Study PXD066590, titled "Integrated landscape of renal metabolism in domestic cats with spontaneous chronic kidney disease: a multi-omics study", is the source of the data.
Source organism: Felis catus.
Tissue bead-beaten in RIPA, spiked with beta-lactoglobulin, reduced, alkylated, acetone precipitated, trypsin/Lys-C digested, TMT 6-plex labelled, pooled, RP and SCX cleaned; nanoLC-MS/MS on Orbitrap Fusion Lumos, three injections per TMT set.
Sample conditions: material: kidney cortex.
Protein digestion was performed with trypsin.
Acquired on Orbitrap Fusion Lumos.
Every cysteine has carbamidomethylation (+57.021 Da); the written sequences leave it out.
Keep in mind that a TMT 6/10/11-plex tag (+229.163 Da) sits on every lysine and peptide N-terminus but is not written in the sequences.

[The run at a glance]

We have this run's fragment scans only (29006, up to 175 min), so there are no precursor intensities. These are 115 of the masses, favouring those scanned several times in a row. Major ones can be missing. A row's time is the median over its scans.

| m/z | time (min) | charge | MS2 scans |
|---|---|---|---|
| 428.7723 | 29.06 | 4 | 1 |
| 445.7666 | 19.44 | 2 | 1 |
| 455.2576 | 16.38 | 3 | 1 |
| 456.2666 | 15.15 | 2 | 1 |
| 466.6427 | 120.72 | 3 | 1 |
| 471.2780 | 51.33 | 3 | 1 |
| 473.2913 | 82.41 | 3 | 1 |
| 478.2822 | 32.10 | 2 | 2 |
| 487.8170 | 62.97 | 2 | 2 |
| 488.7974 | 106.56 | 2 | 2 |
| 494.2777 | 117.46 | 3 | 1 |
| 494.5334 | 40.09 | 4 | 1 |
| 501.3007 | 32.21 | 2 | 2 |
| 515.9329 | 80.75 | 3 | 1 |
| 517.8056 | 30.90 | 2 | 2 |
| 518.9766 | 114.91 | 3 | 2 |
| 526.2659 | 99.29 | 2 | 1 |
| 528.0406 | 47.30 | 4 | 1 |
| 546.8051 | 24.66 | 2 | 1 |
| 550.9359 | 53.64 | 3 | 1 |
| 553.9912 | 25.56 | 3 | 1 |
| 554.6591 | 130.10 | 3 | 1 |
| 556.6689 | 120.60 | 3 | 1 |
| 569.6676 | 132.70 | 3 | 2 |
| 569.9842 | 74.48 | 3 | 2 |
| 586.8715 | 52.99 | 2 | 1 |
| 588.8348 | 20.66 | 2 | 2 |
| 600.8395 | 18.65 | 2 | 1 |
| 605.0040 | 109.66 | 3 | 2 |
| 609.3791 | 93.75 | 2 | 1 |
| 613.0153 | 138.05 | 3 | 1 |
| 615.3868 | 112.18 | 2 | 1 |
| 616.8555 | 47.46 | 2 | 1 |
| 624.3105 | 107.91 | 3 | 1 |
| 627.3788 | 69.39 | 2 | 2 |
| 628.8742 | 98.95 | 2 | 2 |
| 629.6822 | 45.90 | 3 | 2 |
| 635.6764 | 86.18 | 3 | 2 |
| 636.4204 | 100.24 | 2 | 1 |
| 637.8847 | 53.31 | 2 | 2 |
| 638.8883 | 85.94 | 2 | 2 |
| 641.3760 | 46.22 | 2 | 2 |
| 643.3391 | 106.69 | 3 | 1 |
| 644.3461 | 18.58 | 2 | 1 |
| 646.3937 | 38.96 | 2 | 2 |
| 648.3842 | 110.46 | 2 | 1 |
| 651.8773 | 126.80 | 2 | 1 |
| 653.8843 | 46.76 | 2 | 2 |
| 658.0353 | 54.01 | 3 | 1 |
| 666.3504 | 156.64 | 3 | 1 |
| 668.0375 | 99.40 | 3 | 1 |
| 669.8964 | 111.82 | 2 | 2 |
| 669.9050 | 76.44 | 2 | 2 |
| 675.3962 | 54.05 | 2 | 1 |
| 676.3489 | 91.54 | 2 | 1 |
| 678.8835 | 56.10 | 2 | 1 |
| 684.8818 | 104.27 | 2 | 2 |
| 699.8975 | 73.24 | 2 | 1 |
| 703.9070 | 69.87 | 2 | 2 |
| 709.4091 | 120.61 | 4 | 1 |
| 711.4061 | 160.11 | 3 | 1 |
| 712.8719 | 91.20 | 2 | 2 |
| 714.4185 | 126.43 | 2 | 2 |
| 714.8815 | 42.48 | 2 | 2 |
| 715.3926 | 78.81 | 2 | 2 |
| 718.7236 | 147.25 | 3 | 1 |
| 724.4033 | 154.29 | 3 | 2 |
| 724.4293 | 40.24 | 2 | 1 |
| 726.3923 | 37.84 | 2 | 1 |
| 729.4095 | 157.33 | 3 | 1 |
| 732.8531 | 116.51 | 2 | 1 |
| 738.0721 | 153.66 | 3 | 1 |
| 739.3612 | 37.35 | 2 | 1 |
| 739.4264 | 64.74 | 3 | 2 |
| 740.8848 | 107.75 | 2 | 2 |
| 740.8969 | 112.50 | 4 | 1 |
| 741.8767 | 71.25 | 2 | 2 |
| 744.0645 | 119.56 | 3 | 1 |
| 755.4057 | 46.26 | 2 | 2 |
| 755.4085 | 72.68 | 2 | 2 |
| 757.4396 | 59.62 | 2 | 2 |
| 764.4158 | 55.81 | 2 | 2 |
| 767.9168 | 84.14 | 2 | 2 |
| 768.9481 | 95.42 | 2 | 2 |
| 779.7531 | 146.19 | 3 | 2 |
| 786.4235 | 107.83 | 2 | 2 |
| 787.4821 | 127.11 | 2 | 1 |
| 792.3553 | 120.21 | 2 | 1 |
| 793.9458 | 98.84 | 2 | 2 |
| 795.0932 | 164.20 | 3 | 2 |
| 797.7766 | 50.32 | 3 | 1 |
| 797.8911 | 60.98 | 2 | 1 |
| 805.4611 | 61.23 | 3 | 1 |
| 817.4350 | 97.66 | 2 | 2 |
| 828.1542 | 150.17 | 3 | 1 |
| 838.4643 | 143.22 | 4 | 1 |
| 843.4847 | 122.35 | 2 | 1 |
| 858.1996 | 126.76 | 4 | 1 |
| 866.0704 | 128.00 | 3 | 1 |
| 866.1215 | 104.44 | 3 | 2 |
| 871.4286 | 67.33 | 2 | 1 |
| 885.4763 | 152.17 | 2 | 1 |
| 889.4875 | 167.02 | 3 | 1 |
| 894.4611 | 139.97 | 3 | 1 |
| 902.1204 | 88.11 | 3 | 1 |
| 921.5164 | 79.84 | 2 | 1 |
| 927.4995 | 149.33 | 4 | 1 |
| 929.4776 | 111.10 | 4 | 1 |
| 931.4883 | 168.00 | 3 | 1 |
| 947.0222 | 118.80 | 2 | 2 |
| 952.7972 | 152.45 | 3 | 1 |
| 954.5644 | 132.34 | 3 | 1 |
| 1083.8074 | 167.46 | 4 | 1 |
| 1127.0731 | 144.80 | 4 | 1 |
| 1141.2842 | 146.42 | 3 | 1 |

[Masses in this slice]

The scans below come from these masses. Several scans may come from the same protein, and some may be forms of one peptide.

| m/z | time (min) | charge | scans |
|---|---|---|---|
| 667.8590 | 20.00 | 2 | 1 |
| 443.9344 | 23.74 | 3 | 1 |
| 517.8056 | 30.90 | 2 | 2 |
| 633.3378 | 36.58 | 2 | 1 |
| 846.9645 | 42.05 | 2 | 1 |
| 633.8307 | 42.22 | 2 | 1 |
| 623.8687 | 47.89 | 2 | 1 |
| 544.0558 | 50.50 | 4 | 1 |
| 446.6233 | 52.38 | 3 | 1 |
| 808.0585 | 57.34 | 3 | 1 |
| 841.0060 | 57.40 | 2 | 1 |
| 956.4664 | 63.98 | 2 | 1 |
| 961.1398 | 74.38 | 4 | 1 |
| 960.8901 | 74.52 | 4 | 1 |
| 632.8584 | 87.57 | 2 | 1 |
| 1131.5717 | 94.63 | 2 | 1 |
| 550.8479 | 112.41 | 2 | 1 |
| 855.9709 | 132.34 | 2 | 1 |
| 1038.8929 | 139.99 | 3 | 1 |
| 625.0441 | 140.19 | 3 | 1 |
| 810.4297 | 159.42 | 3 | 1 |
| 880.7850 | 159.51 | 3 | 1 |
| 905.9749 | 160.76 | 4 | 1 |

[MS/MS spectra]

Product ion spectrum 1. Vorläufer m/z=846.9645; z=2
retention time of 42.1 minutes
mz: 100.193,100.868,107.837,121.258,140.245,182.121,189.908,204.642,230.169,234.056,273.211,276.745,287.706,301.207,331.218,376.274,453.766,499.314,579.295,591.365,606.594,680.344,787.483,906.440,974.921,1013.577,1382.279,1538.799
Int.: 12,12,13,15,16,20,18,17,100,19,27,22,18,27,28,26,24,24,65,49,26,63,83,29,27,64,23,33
Fragment assignments: 376.274 [y1 +K], 591.365 [y4 +GAS], 787.483 [y6 +PV], 1013.577 [y8 +PE], 331.218 [b1 +T], 680.344 [b4 +YGE], 906.440 [b6 +PE], 230.169 [whole tag]
Best candidate: TYGEPEPVGASK, probable, 90%
Source protein: LEM domain-containing protein (EMD, A0ABI7VTM4)

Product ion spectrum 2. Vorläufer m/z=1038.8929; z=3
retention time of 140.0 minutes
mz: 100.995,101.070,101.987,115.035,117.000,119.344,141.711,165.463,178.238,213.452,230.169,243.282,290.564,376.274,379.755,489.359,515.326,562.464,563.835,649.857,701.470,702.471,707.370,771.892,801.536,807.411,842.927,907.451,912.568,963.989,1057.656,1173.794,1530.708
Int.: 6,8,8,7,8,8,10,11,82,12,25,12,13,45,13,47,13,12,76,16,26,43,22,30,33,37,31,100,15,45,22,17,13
Fragment assignments: 376.274 [y1 +K], 489.359 [y2 +L], 702.471 [y4 +NV], 801.536 [y5 +V], 1057.656 [y7 +QQ], 701.470 [b2 +KN], 563.835 [b7++], 649.857 [b9++ +GD], 707.370 [b10++ +D], 771.892 [b11++ +E], 807.411 [b12++ +A], 842.927 [b13++ +A], 907.451 [b14++ +E], 963.989 [b15++ +L], 912.568 [y6-NH3], 101.070 [imm Q], 230.169 [whole tag]
Best candidate: KNPGVGN[Deamidated]GDDEAAELMQQVNVLK, probable, 95%
Source protein: End-binding protein 1 (MAPRE1, A0ABI7ZAR0)

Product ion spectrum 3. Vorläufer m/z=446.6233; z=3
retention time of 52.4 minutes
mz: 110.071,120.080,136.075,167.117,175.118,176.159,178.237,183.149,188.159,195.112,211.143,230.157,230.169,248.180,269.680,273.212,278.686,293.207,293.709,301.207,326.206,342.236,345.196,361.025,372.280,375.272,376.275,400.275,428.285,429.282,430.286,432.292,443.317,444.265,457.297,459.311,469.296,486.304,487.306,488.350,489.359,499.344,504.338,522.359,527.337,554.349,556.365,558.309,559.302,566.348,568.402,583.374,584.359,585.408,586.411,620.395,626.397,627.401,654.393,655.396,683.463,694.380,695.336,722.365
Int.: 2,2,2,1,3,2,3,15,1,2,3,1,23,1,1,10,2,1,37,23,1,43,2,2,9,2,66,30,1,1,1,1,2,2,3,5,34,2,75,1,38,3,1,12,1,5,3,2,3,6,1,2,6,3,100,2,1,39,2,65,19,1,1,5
Fragment assignments: 376.275 [y1 +K], 489.359 [y2 +I], 586.411 [y3 +P], 293.709 [y3++], 683.463 [y4 +P], 342.236 [y4++], 301.207 [b1 +A], 400.275 [b2 +V], 487.306 [b3 +S], 584.359 [b4 +P], 655.396 [b5 +A], 568.402 [y3-H2O], 469.296 [b3-H2O], 566.348 [b4-H2O], 273.212 [a1], 372.280 [a2], 459.311 [a3], 556.365 [a4], 627.401 [a5], 167.117 [int PP-CO], 183.149 [int PI-CO], 195.112 [int PP], 211.143 [int PI], 230.169 [whole tag]
Best candidate: AVSPAPPIK, confident, 99%
Source protein: NADH dehydrogenase [ubiquinone] 1 alpha subcomplex subunit 7 (A0ABI8ASG2)

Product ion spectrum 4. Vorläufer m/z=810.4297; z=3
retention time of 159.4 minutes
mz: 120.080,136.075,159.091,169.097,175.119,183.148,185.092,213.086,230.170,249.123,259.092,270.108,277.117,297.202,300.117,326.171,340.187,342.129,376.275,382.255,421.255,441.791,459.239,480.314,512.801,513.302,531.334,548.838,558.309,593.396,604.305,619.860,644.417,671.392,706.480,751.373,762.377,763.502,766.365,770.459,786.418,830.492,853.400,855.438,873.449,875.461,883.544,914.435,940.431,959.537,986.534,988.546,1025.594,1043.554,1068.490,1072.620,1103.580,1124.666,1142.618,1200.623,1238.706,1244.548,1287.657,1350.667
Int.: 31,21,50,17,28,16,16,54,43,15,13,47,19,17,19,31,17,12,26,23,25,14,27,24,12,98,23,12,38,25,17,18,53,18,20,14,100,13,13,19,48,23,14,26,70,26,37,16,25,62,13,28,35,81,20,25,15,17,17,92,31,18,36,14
Fragment assignments: 175.119 [y1 +R], 421.255 [y3 +FV], 762.377 [y6 +PED], 875.461 [y7 +L], 988.546 [y8 +L], 1103.580 [y9 +D], 1200.623 [y10 +P], 1287.657 [y11 +S], 459.239 [b2 +ND], 558.309 [b3 +V], 671.392 [b4 +L], 786.418 [b5 +D], 873.449 [b6 +S], 986.534 [b7 +L], 1043.554 [b8 +G], 1142.618 [b9 +V], 855.438 [b6-H2O], 300.117 [int SPD], 326.171 [int PDL], 340.187 [int LPE], 342.129 [int PED], 120.080 [imm F], 230.170 [whole tag]
Best candidate: NDVLDSLGVSPDLLPEDFVR, confident, 99%
Source protein: SUMO-activating enzyme subunit 1 (SAE1, A0ABI8AEC6)

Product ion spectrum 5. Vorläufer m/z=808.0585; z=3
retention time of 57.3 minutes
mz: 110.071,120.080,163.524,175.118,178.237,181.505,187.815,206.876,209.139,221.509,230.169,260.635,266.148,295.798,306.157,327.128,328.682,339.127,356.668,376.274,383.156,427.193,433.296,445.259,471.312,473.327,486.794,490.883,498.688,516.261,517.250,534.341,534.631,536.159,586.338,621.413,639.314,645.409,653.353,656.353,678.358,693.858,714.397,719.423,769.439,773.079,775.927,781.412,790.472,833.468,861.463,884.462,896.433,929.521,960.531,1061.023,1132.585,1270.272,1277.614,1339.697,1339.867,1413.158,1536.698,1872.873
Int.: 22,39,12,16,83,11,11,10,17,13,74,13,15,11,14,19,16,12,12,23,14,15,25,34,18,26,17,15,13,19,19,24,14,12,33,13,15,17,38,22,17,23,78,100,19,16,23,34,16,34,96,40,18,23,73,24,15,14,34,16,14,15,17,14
Fragment assignments: 175.118 [y1 +R], 306.157 [y2 +M], 653.353 [y5 +PHL], 781.412 [y6 +Q], 896.433 [y7 +D], 517.250 [y8++ +H], 1277.614 [y10 +PF], 639.314 [y10++], 445.259 [b2 +SQ], 656.353 [b4 +PN], 769.439 [b5 +L], 884.462 [b6 +D], 110.071 [imm H], 120.080 [imm F], 230.169 [whole tag]
Best candidate: SQPNLDTCPFHDQPHLMR, confident, 99%
Source protein: Cystatin C (CST3, D5MTH1)

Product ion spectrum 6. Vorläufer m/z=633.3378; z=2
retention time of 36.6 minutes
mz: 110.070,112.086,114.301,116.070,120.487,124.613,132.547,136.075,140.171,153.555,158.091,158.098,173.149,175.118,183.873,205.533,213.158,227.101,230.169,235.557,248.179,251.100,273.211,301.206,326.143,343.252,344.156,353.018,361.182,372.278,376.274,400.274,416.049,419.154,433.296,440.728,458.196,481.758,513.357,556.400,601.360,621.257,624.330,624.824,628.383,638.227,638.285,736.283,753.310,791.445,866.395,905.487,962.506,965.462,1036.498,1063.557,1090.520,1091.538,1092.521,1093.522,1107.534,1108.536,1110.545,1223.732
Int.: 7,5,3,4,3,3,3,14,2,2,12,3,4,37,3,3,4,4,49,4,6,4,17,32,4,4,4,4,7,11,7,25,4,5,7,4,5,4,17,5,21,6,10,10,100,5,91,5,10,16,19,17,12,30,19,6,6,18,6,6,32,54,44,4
Fragment assignments: 175.118 [y1 +R], 361.182 [y3 +GE], 638.285 [y5 +YN], 753.310 [y6 +D], 866.395 [y7 +I], 965.462 [y8 +V], 301.206 [b1 +A], 400.274 [b2 +V], 513.357 [b3 +I], 628.383 [b4 +D], 791.445 [b5 +Y], 905.487 [b6 +N], 962.506 [b7 +G], 158.091 [y1-NH3], 344.156 [y3-NH3], 458.196 [y4-NH3], 621.257 [y5-NH3], 736.283 [y6-NH3], 273.211 [a1], 372.278 [a2], 624.330 [precursor-H2O++], 624.824 [precursor-NH3++], 213.158 [int VI], 112.086 [imm R-NH3], 136.075 [imm Y], 230.169 [whole tag]
Best candidate: AVIDYNGER, confident, 99%
Source protein: Protein disulfide-isomerase (P4HB, A0ABI7YP54)

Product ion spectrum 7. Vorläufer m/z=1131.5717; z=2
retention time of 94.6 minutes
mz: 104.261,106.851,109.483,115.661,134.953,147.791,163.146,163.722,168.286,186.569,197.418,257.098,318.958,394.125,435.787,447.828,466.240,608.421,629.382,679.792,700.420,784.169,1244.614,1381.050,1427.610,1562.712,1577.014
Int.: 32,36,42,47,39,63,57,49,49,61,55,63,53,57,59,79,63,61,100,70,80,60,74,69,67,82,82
Fragment assignments: 466.240 [y3 +YQR], 1562.712 [y13], 629.382 [b4], 700.420 [b5 +A], 1244.614 [b10]
Best candidate: GQLTAPACSEVPLQDYQR, possible, 60%
Source protein: Enoyl-[acyl-carrier-protein] reductase, mitochondrial (MECR, A0ABI8A2H0), if the peptide is right

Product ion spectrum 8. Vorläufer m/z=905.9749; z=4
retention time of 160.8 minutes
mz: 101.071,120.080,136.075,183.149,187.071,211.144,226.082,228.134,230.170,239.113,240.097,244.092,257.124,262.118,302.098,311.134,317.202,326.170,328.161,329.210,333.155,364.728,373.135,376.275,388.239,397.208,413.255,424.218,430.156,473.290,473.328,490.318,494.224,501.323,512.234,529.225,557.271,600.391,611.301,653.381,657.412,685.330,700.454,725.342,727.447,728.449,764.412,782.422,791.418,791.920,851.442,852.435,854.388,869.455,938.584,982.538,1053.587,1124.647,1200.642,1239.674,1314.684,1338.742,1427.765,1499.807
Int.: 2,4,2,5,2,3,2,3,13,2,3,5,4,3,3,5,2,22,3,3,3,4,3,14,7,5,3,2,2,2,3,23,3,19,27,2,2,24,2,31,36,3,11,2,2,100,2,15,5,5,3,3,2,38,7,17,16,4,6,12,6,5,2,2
Fragment assignments: 376.275 [y1 +K], 490.318 [y2 +N], 653.381 [y3 +Y], 782.422 [y4 +E], 869.455 [y5 +S], 982.538 [y6 +L], 1200.642 [y8 +FA], 1314.684 [y9 +N], 1427.765 [y10 +L], 317.202 [b1 +S], 388.239 [b2 +A], 501.323 [b3 +L], 600.391 [b4 +V], 657.412 [b5 +G], 728.449 [b6 +A], 938.584 [b8 +PL], 1124.647 [b10 +DA], 1239.674 [b11 +D], 1338.742 [b12 +V], 473.290 [y2-NH3], 764.412 [y4-H2O], 851.442 [y5-H2O], 852.435 [y5-NH3], 473.328 [a3], 700.454 [a6], 183.149 [int PL-CO], 187.071 [int DA], 211.144 [int PL], 226.082 [int NE-H2O], 228.134 [int VQ], 244.092 [int NE], 257.124 [int QQ], 262.118 [int NF], 302.098 [int DAD], 326.170 [int PLD], 328.161 [int QQA], 333.155 [int NFA], 373.135 [int NEE], 397.208 [int APLD], 430.156 [int NEEG], 512.234 [int PLDAD], 611.301 [int PLDADV], 101.071 [imm Q], 120.080 [imm F], 136.075 [imm Y], 230.170 [whole tag]
Best candidate: SALVGAPLDADVNEEGVQQALNFALSEYNK, confident, 99%
Source protein: Cystatin C (CST3, D5MTH1)

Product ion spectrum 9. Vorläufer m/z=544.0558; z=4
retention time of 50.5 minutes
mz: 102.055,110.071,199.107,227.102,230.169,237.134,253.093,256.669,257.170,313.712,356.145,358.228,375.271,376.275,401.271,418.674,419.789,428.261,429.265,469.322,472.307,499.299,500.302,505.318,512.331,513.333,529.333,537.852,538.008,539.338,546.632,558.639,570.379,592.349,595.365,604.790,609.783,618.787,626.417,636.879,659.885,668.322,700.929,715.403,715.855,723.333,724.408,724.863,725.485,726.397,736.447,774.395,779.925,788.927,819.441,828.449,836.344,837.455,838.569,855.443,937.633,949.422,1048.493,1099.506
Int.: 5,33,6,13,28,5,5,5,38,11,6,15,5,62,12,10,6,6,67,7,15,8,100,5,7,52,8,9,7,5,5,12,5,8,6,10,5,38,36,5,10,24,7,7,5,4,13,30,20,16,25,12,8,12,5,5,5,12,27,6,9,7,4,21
Fragment assignments: 376.275 [y1 +K], 513.333 [y2 +H], 257.170 [y2++], 626.417 [y3 +L], 313.712 [y3++], 725.485 [y4 +V], 838.569 [y5 +L], 419.789 [y5++], 937.633 [y6 +V], 469.322 [y6++], 537.852 [y7++ +H], 595.365 [y8++ +D], 659.885 [y9++ +E], 724.408 [y10++ +E], 788.927 [y11++ +E], 837.455 [y12++ +P], 558.639 [y12+++], 358.228 [b2 +GA], 429.265 [b3 +A], 500.302 [b4 +A], 726.397 [b6 +PE], 855.443 [b7 +E], 1099.506 [b9 +ED], 618.787 [b10++ +H], 668.322 [b11++ +V], 724.863 [b12++ +L], 774.395 [b13++ +V], 529.333 [y7-NH3++], 715.403 [y10-H2O++], 779.925 [y11-H2O++], 828.449 [y12-H2O++], 609.783 [b10-H2O++], 715.855 [b12-H2O++], 401.271 [a3], 472.307 [a4], 199.107 [int PE-CO], 227.102 [int PE], 237.134 [int HV], 253.093 [int DH], 356.145 [int PEE], 102.055 [imm E], 110.071 [imm H], 230.169 [whole tag]
Best candidate: GAAAPEEEDHVLVLHK, confident, 99%
Source protein: Protein disulfide-isomerase (P4HB, A0ABI7YP54)

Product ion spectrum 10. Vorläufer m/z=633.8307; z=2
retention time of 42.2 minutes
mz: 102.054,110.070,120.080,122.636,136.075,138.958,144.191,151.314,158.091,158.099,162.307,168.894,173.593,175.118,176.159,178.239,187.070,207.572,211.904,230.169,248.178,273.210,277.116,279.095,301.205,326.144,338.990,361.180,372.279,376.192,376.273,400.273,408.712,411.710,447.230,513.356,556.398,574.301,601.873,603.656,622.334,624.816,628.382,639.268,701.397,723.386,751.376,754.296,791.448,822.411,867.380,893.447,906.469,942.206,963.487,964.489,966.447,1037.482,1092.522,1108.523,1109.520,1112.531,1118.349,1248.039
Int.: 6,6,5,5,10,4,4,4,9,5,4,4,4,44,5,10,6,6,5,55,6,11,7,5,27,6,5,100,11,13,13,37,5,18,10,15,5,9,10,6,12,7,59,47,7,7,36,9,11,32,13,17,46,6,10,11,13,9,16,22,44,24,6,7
Compared with scan 6, this peptide measures about 0.99 Da heavier. Recurring here: scan 6's b1, b2, b3, b4, b5, y1 and y3. Moved by the same mass: that scan's b6 to 906.469, b7 to 963.487, y5 to 639.268, y6 to 754.296, y7 to 867.380.
Fragment assignments: 175.118 [y1 +R], 361.180 [y3 +GE], 639.268 [y5 +YN[Deamidated]], 754.296 [y6 +D], 867.380 [y7 +I], 966.447 [y8 +V], 301.205 [b1 +A], 400.273 [b2 +V], 513.356 [b3 +I], 628.382 [b4 +D], 791.448 [b5 +Y], 906.469 [b6 +N[Deamidated]], 963.487 [b7 +G], 158.091 [y1-NH3], 273.210 [a1], 372.279 [a2], 624.816 [precursor-H2O++], 187.070 [int GE], 279.095 [int DY], 102.054 [imm E], 136.075 [imm Y], 230.169 [whole tag], 964.489 [b7 isotope]
Best candidate: AVIDYN[Deamidated]GER, confident, 99%
Source protein: Protein disulfide-isomerase (P4HB, A0ABI7YP54)

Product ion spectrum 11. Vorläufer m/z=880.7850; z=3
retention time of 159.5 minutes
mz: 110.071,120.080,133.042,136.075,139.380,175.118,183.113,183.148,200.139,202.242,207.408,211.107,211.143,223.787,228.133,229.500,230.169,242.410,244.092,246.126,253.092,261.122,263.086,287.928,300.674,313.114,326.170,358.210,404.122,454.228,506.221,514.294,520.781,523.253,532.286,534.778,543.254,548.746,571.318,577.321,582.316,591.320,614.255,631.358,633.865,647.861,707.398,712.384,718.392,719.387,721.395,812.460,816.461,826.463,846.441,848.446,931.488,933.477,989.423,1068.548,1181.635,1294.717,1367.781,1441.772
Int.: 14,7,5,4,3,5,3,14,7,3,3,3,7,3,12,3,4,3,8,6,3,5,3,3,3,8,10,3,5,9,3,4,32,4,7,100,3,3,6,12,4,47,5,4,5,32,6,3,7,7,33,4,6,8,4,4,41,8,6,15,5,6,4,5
Fragment assignments: 263.086 [y2 +DE], 989.423 [y8], 816.461 [b6], 931.488 [b7 +D], 1068.548 [b8 +H], 534.778 [b8++], 1181.635 [b9 +I], 591.320 [b9++], 1294.717 [b10 +I], 647.861 [b10++], 1441.772 [b11 +F], 721.395 [b11++], 826.463 [b13++ +PI], 582.316 [b9-H2O++], 712.384 [b11-H2O++], 183.148 [int PI-CO], 211.143 [int PI], 244.092 [int DQ], 253.092 [int DH], 326.170 [int PID], 358.210 [int IFP], 404.122 [int DQC], 454.228 [int PIDQ], 614.255 [int PIDQC], 110.071 [imm H], 120.080 [imm F], 133.042 [imm C(cam)], 230.169 [whole tag]
Best candidate: SLGLTDDHIIFPIPIDQCIDE, probable, 90%
Source protein: Lipocalin/cytosolic fatty-acid binding domain-containing protein (A0ABI7YJ76)

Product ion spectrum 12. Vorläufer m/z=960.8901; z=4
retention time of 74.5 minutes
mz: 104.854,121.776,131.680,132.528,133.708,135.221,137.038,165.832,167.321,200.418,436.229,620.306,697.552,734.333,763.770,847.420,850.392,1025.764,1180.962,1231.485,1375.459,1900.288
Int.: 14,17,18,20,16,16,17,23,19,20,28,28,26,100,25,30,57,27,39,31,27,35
Fragment assignments: 436.229 [y4], 850.392 [y7 +NYH], 1180.962 [y18++], 1231.485 [y19++ +T], 734.333 [b4], 847.420 [b5 +I]
Best candidate: TCQDINECETTNECREDEMCWNYHGGFR, possible, 60%
Source protein: EGF-like domain-containing protein (EFEMP1, A0ABI7VR07), if the peptide is right

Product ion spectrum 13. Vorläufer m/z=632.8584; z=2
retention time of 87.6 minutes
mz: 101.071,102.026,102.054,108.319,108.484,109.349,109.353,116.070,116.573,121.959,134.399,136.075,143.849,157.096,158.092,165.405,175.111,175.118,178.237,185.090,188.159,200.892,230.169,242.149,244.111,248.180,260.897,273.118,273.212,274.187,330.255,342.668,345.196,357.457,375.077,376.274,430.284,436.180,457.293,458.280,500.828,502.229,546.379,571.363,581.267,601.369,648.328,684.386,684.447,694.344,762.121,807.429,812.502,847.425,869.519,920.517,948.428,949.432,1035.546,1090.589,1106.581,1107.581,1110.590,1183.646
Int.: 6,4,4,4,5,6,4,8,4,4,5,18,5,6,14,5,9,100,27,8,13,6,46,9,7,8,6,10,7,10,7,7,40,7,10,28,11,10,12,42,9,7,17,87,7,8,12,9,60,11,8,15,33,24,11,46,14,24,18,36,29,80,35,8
Fragment assignments: 175.118 [y1 +R], 581.267 [y4 +QYD], 694.344 [y5 +I], 807.429 [y6 +L], 920.517 [y7 +I], 345.196 [b1 +D], 458.280 [b2 +I], 571.363 [b3 +L], 684.447 [b4 +I], 812.502 [b5 +Q], 1090.589 [b7 +YD], 158.092 [y1-NH3], 273.118 [y2-NH3], 436.180 [y3-NH3], 430.284 [a2], 242.149 [int IQ], 101.071 [imm Q], 136.075 [imm Y], 230.169 [whole tag]
Best candidate: DILIQYDR, confident, 99%
Source protein: Small ribosomal subunit protein uS9 (RPS16, A0ABI7X3J0)

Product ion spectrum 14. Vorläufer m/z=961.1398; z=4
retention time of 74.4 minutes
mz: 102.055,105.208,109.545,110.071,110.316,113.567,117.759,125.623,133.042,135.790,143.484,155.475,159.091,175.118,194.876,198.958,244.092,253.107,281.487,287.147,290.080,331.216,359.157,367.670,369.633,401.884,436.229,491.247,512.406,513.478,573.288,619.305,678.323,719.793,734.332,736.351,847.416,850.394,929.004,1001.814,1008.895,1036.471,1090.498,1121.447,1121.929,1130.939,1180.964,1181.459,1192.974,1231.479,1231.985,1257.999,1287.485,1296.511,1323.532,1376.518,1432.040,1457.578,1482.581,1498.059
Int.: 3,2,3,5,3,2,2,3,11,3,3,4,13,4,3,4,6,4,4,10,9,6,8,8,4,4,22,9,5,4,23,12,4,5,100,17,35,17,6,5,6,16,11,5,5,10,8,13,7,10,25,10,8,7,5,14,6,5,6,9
Fragment assignments: 175.118 [y1 +R], 436.229 [y4 +GGF], 573.288 [y5 +H], 287.147 [y5++], 736.351 [y6 +Y], 850.394 [y7 +N], 1036.471 [y8 +W], 1008.895 [y15++], 1130.939 [y17++ +N[Deamidated]E], 1181.459 [y18++ +T], 1231.985 [y19++ +T], 1296.511 [y20++ +E], 1376.518 [y21++ +C], 1498.059 [y23++ +NE], 331.216 [b1 +T], 491.247 [b2 +C], 619.305 [b3 +Q], 734.332 [b4 +D], 847.416 [b5 +I], 1090.498 [b7 +NE], 1257.999 [b18++], 719.793 [y11-H2O++], 1121.929 [y17-H2O++], 1287.485 [y20-H2O++], 1432.040 [y22-H2O++], 244.092 [int QD], 290.080 [int EC], 102.055 [imm E], 110.071 [imm H], 133.042 [imm C(cam)], 159.091 [imm W]
Best candidate: TCQDINECETTN[Deamidated]ECREDEMCWNYHGGFR, possible, 60%; else TCQDINECETTNECREDEMCWNYHGGFR with an M+1 precursor, unlikely, 25%
The 1 Da shift has two readings: isotope or deamidation.
Source protein: EGF-like domain-containing protein (EFEMP1, A0ABI7VR07)

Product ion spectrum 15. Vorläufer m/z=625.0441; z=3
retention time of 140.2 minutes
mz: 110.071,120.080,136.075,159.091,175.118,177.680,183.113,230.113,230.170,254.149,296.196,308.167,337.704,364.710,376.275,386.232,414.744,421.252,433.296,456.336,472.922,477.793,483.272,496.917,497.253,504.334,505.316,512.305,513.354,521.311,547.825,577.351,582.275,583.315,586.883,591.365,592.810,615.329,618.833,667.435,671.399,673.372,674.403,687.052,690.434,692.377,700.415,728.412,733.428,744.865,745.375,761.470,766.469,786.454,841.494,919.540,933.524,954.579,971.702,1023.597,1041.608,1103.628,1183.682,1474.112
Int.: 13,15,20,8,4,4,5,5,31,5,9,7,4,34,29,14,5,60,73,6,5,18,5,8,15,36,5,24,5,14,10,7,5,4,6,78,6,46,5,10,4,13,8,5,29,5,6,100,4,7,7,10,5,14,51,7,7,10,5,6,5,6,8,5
Fragment assignments: 376.275 [y1 +K], 433.296 [y2 +G], 504.334 [y3 +A], 591.365 [y4 +S], 690.434 [y5 +V], 761.470 [y6 +A], 919.540 [y8 +SA], 615.329 [b4], 728.412 [b5 +L], 841.494 [b6 +L], 954.579 [b7 +L], 1041.608 [b8 +S], 1183.682 [b10 +AA], 1023.597 [b8-H2O], 700.415 [a5], 230.113 [int SAA], 230.170 [whole tag]
Best candidate: GAEQLLLSAAVSAGK, confident, 99%
Source protein: Chitinase-3-like protein 1 (CHI3L1, A0ABI7XJW8)

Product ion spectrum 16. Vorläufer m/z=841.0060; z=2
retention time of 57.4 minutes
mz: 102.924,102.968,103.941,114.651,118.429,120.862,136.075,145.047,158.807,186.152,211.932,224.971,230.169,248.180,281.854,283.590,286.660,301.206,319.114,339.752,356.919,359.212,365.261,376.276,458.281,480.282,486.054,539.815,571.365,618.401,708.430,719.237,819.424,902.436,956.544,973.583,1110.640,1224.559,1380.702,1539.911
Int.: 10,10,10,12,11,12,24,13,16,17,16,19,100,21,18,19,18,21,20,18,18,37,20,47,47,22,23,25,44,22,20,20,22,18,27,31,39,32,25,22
Fragment assignments: 376.276 [y1 +K], 618.401 [y3 +LE], 973.583 [y6 +NQL], 1110.640 [y7 +H], 359.212 [b1 +E], 458.281 [b2 +V], 571.365 [b3 +I], 708.430 [b4 +H], 230.169 [whole tag]
Best candidate: EVIHNQLLEK, confident, 99%
Source protein: Prefoldin subunit 1 (PFDN1, A0ABI7ZXC6)

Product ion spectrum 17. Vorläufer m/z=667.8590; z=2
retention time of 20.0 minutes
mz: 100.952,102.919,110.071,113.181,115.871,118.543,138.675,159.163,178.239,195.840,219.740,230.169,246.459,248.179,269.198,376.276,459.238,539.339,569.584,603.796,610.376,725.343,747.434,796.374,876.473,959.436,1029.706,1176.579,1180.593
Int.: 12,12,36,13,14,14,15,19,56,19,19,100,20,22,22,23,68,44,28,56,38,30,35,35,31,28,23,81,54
Fragment assignments: 376.276 [y1 +K], 539.339 [y2 +Y], 610.376 [y3 +A], 747.434 [y4 +H], 876.473 [y5 +E], 459.238 [b2 +ND], 725.343 [b4 +EH], 796.374 [b5 +A], 959.436 [b6 +Y], 110.071 [imm H], 230.169 [whole tag]
Best candidate: NDEHAYK, confident, 99%
Source protein: gamma-butyrobetaine dioxygenase (BBOX1, A0ABI7XT10)

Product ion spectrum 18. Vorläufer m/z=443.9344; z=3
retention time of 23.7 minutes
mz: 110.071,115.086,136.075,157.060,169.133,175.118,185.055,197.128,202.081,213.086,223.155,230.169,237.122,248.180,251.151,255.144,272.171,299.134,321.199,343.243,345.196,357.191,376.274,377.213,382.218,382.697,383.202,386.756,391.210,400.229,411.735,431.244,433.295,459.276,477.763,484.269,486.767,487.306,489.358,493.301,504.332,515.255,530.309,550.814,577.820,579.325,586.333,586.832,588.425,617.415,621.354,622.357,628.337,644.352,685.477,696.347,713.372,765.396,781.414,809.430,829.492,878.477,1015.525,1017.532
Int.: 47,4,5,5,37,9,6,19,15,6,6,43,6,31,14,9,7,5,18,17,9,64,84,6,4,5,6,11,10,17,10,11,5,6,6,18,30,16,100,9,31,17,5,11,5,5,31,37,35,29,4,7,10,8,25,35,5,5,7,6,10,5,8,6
Fragment assignments: 376.274 [y1 +K], 504.332 [y2 +Q], 617.415 [y3 +I], 829.492 [y5 +PD], 493.301 [y6++ +R], 345.196 [b1 +D], 251.151 [b2++ +R], 713.372 [b4 +PD], 357.191 [b4++], 477.763 [b6++ +IQ], 487.306 [y2-NH3], 484.269 [b2-NH3], 696.347 [b4-NH3], 809.430 [b5-NH3], 230.169 [whole tag]
Best candidate: DRPDIQK, confident, 99%
Source protein: Enoyl-[acyl-carrier-protein] reductase, mitochondrial (MECR, A0ABI8A2H0)

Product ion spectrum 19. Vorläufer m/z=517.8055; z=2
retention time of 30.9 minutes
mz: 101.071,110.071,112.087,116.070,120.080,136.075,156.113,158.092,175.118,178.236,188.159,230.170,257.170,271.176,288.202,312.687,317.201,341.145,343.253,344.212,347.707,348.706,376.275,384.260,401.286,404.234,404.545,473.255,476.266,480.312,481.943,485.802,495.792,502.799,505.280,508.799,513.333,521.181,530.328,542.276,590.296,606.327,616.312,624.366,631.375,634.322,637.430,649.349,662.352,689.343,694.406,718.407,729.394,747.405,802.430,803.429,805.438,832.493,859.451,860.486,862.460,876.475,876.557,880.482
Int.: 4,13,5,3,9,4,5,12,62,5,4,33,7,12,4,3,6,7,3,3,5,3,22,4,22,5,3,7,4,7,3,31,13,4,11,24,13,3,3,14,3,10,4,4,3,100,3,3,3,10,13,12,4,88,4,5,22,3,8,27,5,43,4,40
Fragment assignments: 175.118 [y1 +R], 288.202 [y2 +L], 401.286 [y3 +L], 530.328 [y4 +E], 631.375 [y5 +T], 718.407 [y6 +S], 317.201 [b1 +S], 404.234 [b2 +S], 505.280 [b3 +T], 634.322 [b4 +E], 747.405 [b5 +L], 860.486 [b6 +L], 158.092 [y1-NH3], 271.176 [y2-NH3], 384.260 [y3-NH3], 616.312 [b4-H2O], 729.394 [b5-H2O], 606.327 [a4], 832.493 [a6], 508.799 [precursor-H2O++], 112.087 [imm R-NH3], 230.170 [whole tag]
Best candidate: SSTELLR, confident, 99%
Source protein: Enoyl-[acyl-carrier-protein] reductase, mitochondrial (MECR, A0ABI8A2H0)

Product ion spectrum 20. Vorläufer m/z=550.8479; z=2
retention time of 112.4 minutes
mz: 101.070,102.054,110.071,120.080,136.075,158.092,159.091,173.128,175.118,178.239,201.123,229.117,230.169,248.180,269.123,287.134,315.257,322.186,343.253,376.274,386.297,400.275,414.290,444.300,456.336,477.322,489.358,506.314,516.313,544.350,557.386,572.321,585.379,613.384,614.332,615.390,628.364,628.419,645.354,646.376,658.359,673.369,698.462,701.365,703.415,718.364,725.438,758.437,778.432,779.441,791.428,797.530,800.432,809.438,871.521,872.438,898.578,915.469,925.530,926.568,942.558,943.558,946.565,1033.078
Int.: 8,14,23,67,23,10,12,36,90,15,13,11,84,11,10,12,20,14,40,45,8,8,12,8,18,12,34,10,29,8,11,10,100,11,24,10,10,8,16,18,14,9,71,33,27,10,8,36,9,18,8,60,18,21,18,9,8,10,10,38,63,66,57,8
Fragment assignments: 175.118 [y1 +R], 516.313 [y4 +VIE], 645.354 [y5 +E], 758.437 [y6 +L], 343.253 [b1 +L], 456.336 [b2 +L], 585.379 [b3 +E], 797.530 [b5 +VI], 926.568 [b6 +E], 158.092 [y1-NH3], 287.134 [y2-NH3], 315.257 [a1], 557.386 [a3], 898.578 [a6], 102.054 [imm E], 230.169 [whole tag]
Best candidate: LLEVIER, possible, 45%; else IIEVLER, possible, 45%
I/L variants: identical fragment masses.
Source protein: Neuronal tyrosine phosphorylated phosphoinositide-3-kinase adaptor 1 (NYAP1, A0ABI7WE18)

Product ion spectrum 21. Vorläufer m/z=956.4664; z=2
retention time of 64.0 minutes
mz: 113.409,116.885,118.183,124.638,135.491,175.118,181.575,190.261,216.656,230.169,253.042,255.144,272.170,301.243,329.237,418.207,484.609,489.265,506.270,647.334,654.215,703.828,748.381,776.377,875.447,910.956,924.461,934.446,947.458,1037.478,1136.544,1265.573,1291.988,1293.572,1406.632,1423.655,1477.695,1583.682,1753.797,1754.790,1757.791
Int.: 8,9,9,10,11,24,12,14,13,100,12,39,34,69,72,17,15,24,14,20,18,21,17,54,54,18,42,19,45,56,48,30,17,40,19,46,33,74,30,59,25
Fragment assignments: 175.118 [y1 +R], 272.170 [y2 +P], 506.270 [y4 +AY], 1037.478 [y9], 1136.544 [y10 +V], 1265.573 [y11 +E], 1423.655 [y13 +GT], 1583.682 [y14 +C], 329.237 [b1 +V], 489.265 [b2 +C], 647.334 [b4 +GT], 776.377 [b5 +E], 875.447 [b6 +V], 1293.572 [b10], 1477.695 [b12 +IA], 255.144 [y2-NH3], 418.207 [y3-NH3], 1406.632 [y13-NH3], 703.828 [y13-NH3++], 301.243 [a1], 748.381 [a5], 947.458 [precursor-H2O++], 230.169 [whole tag]
Best candidate: VCGTEVGCSNIAYPR, confident, 99%
Source protein: Solute carrier family 5 member 2 (SLC5A2, A0ABI7Y3G9)

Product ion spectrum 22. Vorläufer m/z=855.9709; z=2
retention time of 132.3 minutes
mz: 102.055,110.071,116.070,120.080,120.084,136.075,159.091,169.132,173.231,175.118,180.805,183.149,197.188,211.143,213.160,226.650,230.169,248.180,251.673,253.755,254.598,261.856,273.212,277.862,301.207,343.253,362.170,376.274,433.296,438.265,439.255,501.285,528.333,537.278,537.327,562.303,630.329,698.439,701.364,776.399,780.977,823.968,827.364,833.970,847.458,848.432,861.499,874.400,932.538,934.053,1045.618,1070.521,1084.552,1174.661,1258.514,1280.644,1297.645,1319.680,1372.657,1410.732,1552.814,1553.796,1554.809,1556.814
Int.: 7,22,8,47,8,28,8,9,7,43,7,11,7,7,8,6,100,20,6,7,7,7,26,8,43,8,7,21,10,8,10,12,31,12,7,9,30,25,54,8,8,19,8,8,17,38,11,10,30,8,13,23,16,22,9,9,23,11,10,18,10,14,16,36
Fragment assignments: 175.118 [y1 +R], 537.278 [y4 +YAQ], 1070.521 [y9], 1297.645 [y11 +NL], 1410.732 [y12 +L], 301.207 [b1 +A], 528.333 [b3 +LN], 698.439 [b5 +LG], 861.499 [b6 +Y], 932.538 [b7 +A], 1045.618 [b8 +L], 1174.661 [b9 +E], 273.212 [a1], 847.458 [precursor-NH3++], 102.055 [imm E], 136.075 [imm Y], 230.169 [whole tag]
Best candidate: ALNLGYALEYAQR, confident, 99%
Source protein: Collagen type VI alpha 3 chain (COL6A3, A0ABI7X184)

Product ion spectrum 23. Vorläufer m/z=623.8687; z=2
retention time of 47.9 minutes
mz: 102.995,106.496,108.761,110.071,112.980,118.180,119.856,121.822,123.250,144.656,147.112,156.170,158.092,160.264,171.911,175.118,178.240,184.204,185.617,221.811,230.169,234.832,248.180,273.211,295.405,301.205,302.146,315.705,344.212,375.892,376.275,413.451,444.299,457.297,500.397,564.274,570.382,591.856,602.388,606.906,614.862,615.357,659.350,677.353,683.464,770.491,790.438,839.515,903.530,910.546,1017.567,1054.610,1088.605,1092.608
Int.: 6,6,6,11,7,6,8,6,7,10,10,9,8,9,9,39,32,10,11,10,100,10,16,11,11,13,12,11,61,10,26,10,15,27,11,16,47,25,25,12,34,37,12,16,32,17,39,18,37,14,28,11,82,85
Fragment assignments: 175.118 [y1 +R], 564.274 [y6], 677.353 [y7 +I], 790.438 [y8 +L], 903.530 [y9 +I], 344.212 [b1 +N], 457.297 [b2 +I], 570.382 [b3 +L], 683.464 [b4 +I], 770.491 [b5 +S], 158.092 [y1-NH3], 302.146 [y3-NH3], 659.350 [y7-H2O], 839.515 [b6-H2O], 910.546 [b7-H2O], 1054.610 [b9-H2O], 614.862 [precursor-H2O++], 615.357 [precursor-NH3++], 230.169 [whole tag]
Best candidate: NILISSAGSR, confident, 99%
Source protein: Collagen type VI alpha 3 chain (COL6A3, A0ABI7X184)

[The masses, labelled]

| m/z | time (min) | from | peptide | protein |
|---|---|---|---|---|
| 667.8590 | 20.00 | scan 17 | NDEHAYK | BBOX1 |
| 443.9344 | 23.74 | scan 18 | DRPDIQK | MECR |
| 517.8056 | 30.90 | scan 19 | SSTELLR | MECR |
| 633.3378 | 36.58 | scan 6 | AVIDYNGER | P4HB |
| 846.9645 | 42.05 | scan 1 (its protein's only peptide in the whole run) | TYGEPEPVGASK | EMD (rests on one peptide) |
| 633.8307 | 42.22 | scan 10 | AVIDYN[Deamidated]GER | P4HB |
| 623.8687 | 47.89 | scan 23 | NILISSAGSR | COL6A3 |
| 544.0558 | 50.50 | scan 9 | GAAAPEEEDHVLVLHK | P4HB |
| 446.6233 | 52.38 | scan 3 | AVSPAPPIK | NADH dehydrogenase [ubiquinone] 1 alpha subcomplex subunit 7 (A0ABI8ASG2) |
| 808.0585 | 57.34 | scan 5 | SQPNLDTCPFHDQPHLMR | CST3 |
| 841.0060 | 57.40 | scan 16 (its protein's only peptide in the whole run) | EVIHNQLLEK | PFDN1 (rests on one peptide) |
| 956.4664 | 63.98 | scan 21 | VCGTEVGCSNIAYPR | SLC5A2 |
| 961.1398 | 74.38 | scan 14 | TCQDINECETTN[Deamidated]ECREDEMCWNYHGGFR (uncertain) | EFEMP1 |
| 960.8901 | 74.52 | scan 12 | TCQDINECETTNECREDEMCWNYHGGFR (uncertain) | EFEMP1, if the peptide is right |
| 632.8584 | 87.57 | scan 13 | DILIQYDR | RPS16 |
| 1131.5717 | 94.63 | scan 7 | GQLTAPACSEVPLQDYQR (uncertain) | MECR, if the peptide is right |
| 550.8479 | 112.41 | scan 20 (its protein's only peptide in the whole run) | LLEVIER (I or L uncertain) | NYAP1 (rests on one peptide) |
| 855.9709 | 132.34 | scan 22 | ALNLGYALEYAQR | COL6A3 |
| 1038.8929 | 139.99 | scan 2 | KNPGVGN[Deamidated]GDDEAAELMQQVNVLK | MAPRE1 |
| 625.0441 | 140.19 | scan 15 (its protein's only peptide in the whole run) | GAEQLLLSAAVSAGK | CHI3L1 (rests on one peptide) |
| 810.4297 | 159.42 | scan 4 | NDVLDSLGVSPDLLPEDFVR | SAE1 |
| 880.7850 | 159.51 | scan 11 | SLGLTDDHIIFPIPIDQCIDE | Lipocalin/cytosolic fatty-acid binding domain-containing protein (A0ABI7YJ76) |
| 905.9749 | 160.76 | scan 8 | SALVGAPLDADVNEEGVQQALNFALSEYNK | CST3 |

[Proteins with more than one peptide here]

- Scans 5 and 8: 2 peptides of Cystatin C (CST3, D5MTH1). These scans cover residues 34-63 and 103-120 of its 147 residues.
- Scans 6, 9 and 10: 2 peptides of Protein disulfide-isomerase (P4HB, A0ABI7YP54). These scans cover residues 18-33 and 455-463 of its 510 residues.
- Scans 18 and 19: 2 peptides of Enoyl-[acyl-carrier-protein] reductase, mitochondrial (MECR, A0ABI8A2H0). These scans cover residues 141-147 and 192-198 of its 298 residues. Scan 7 may belong here too.
- Scans 22 and 23: 2 peptides of Collagen type VI alpha 3 chain (COL6A3, A0ABI7X184). These scans cover residues 707-719 and 912-921 of its 2972 residues.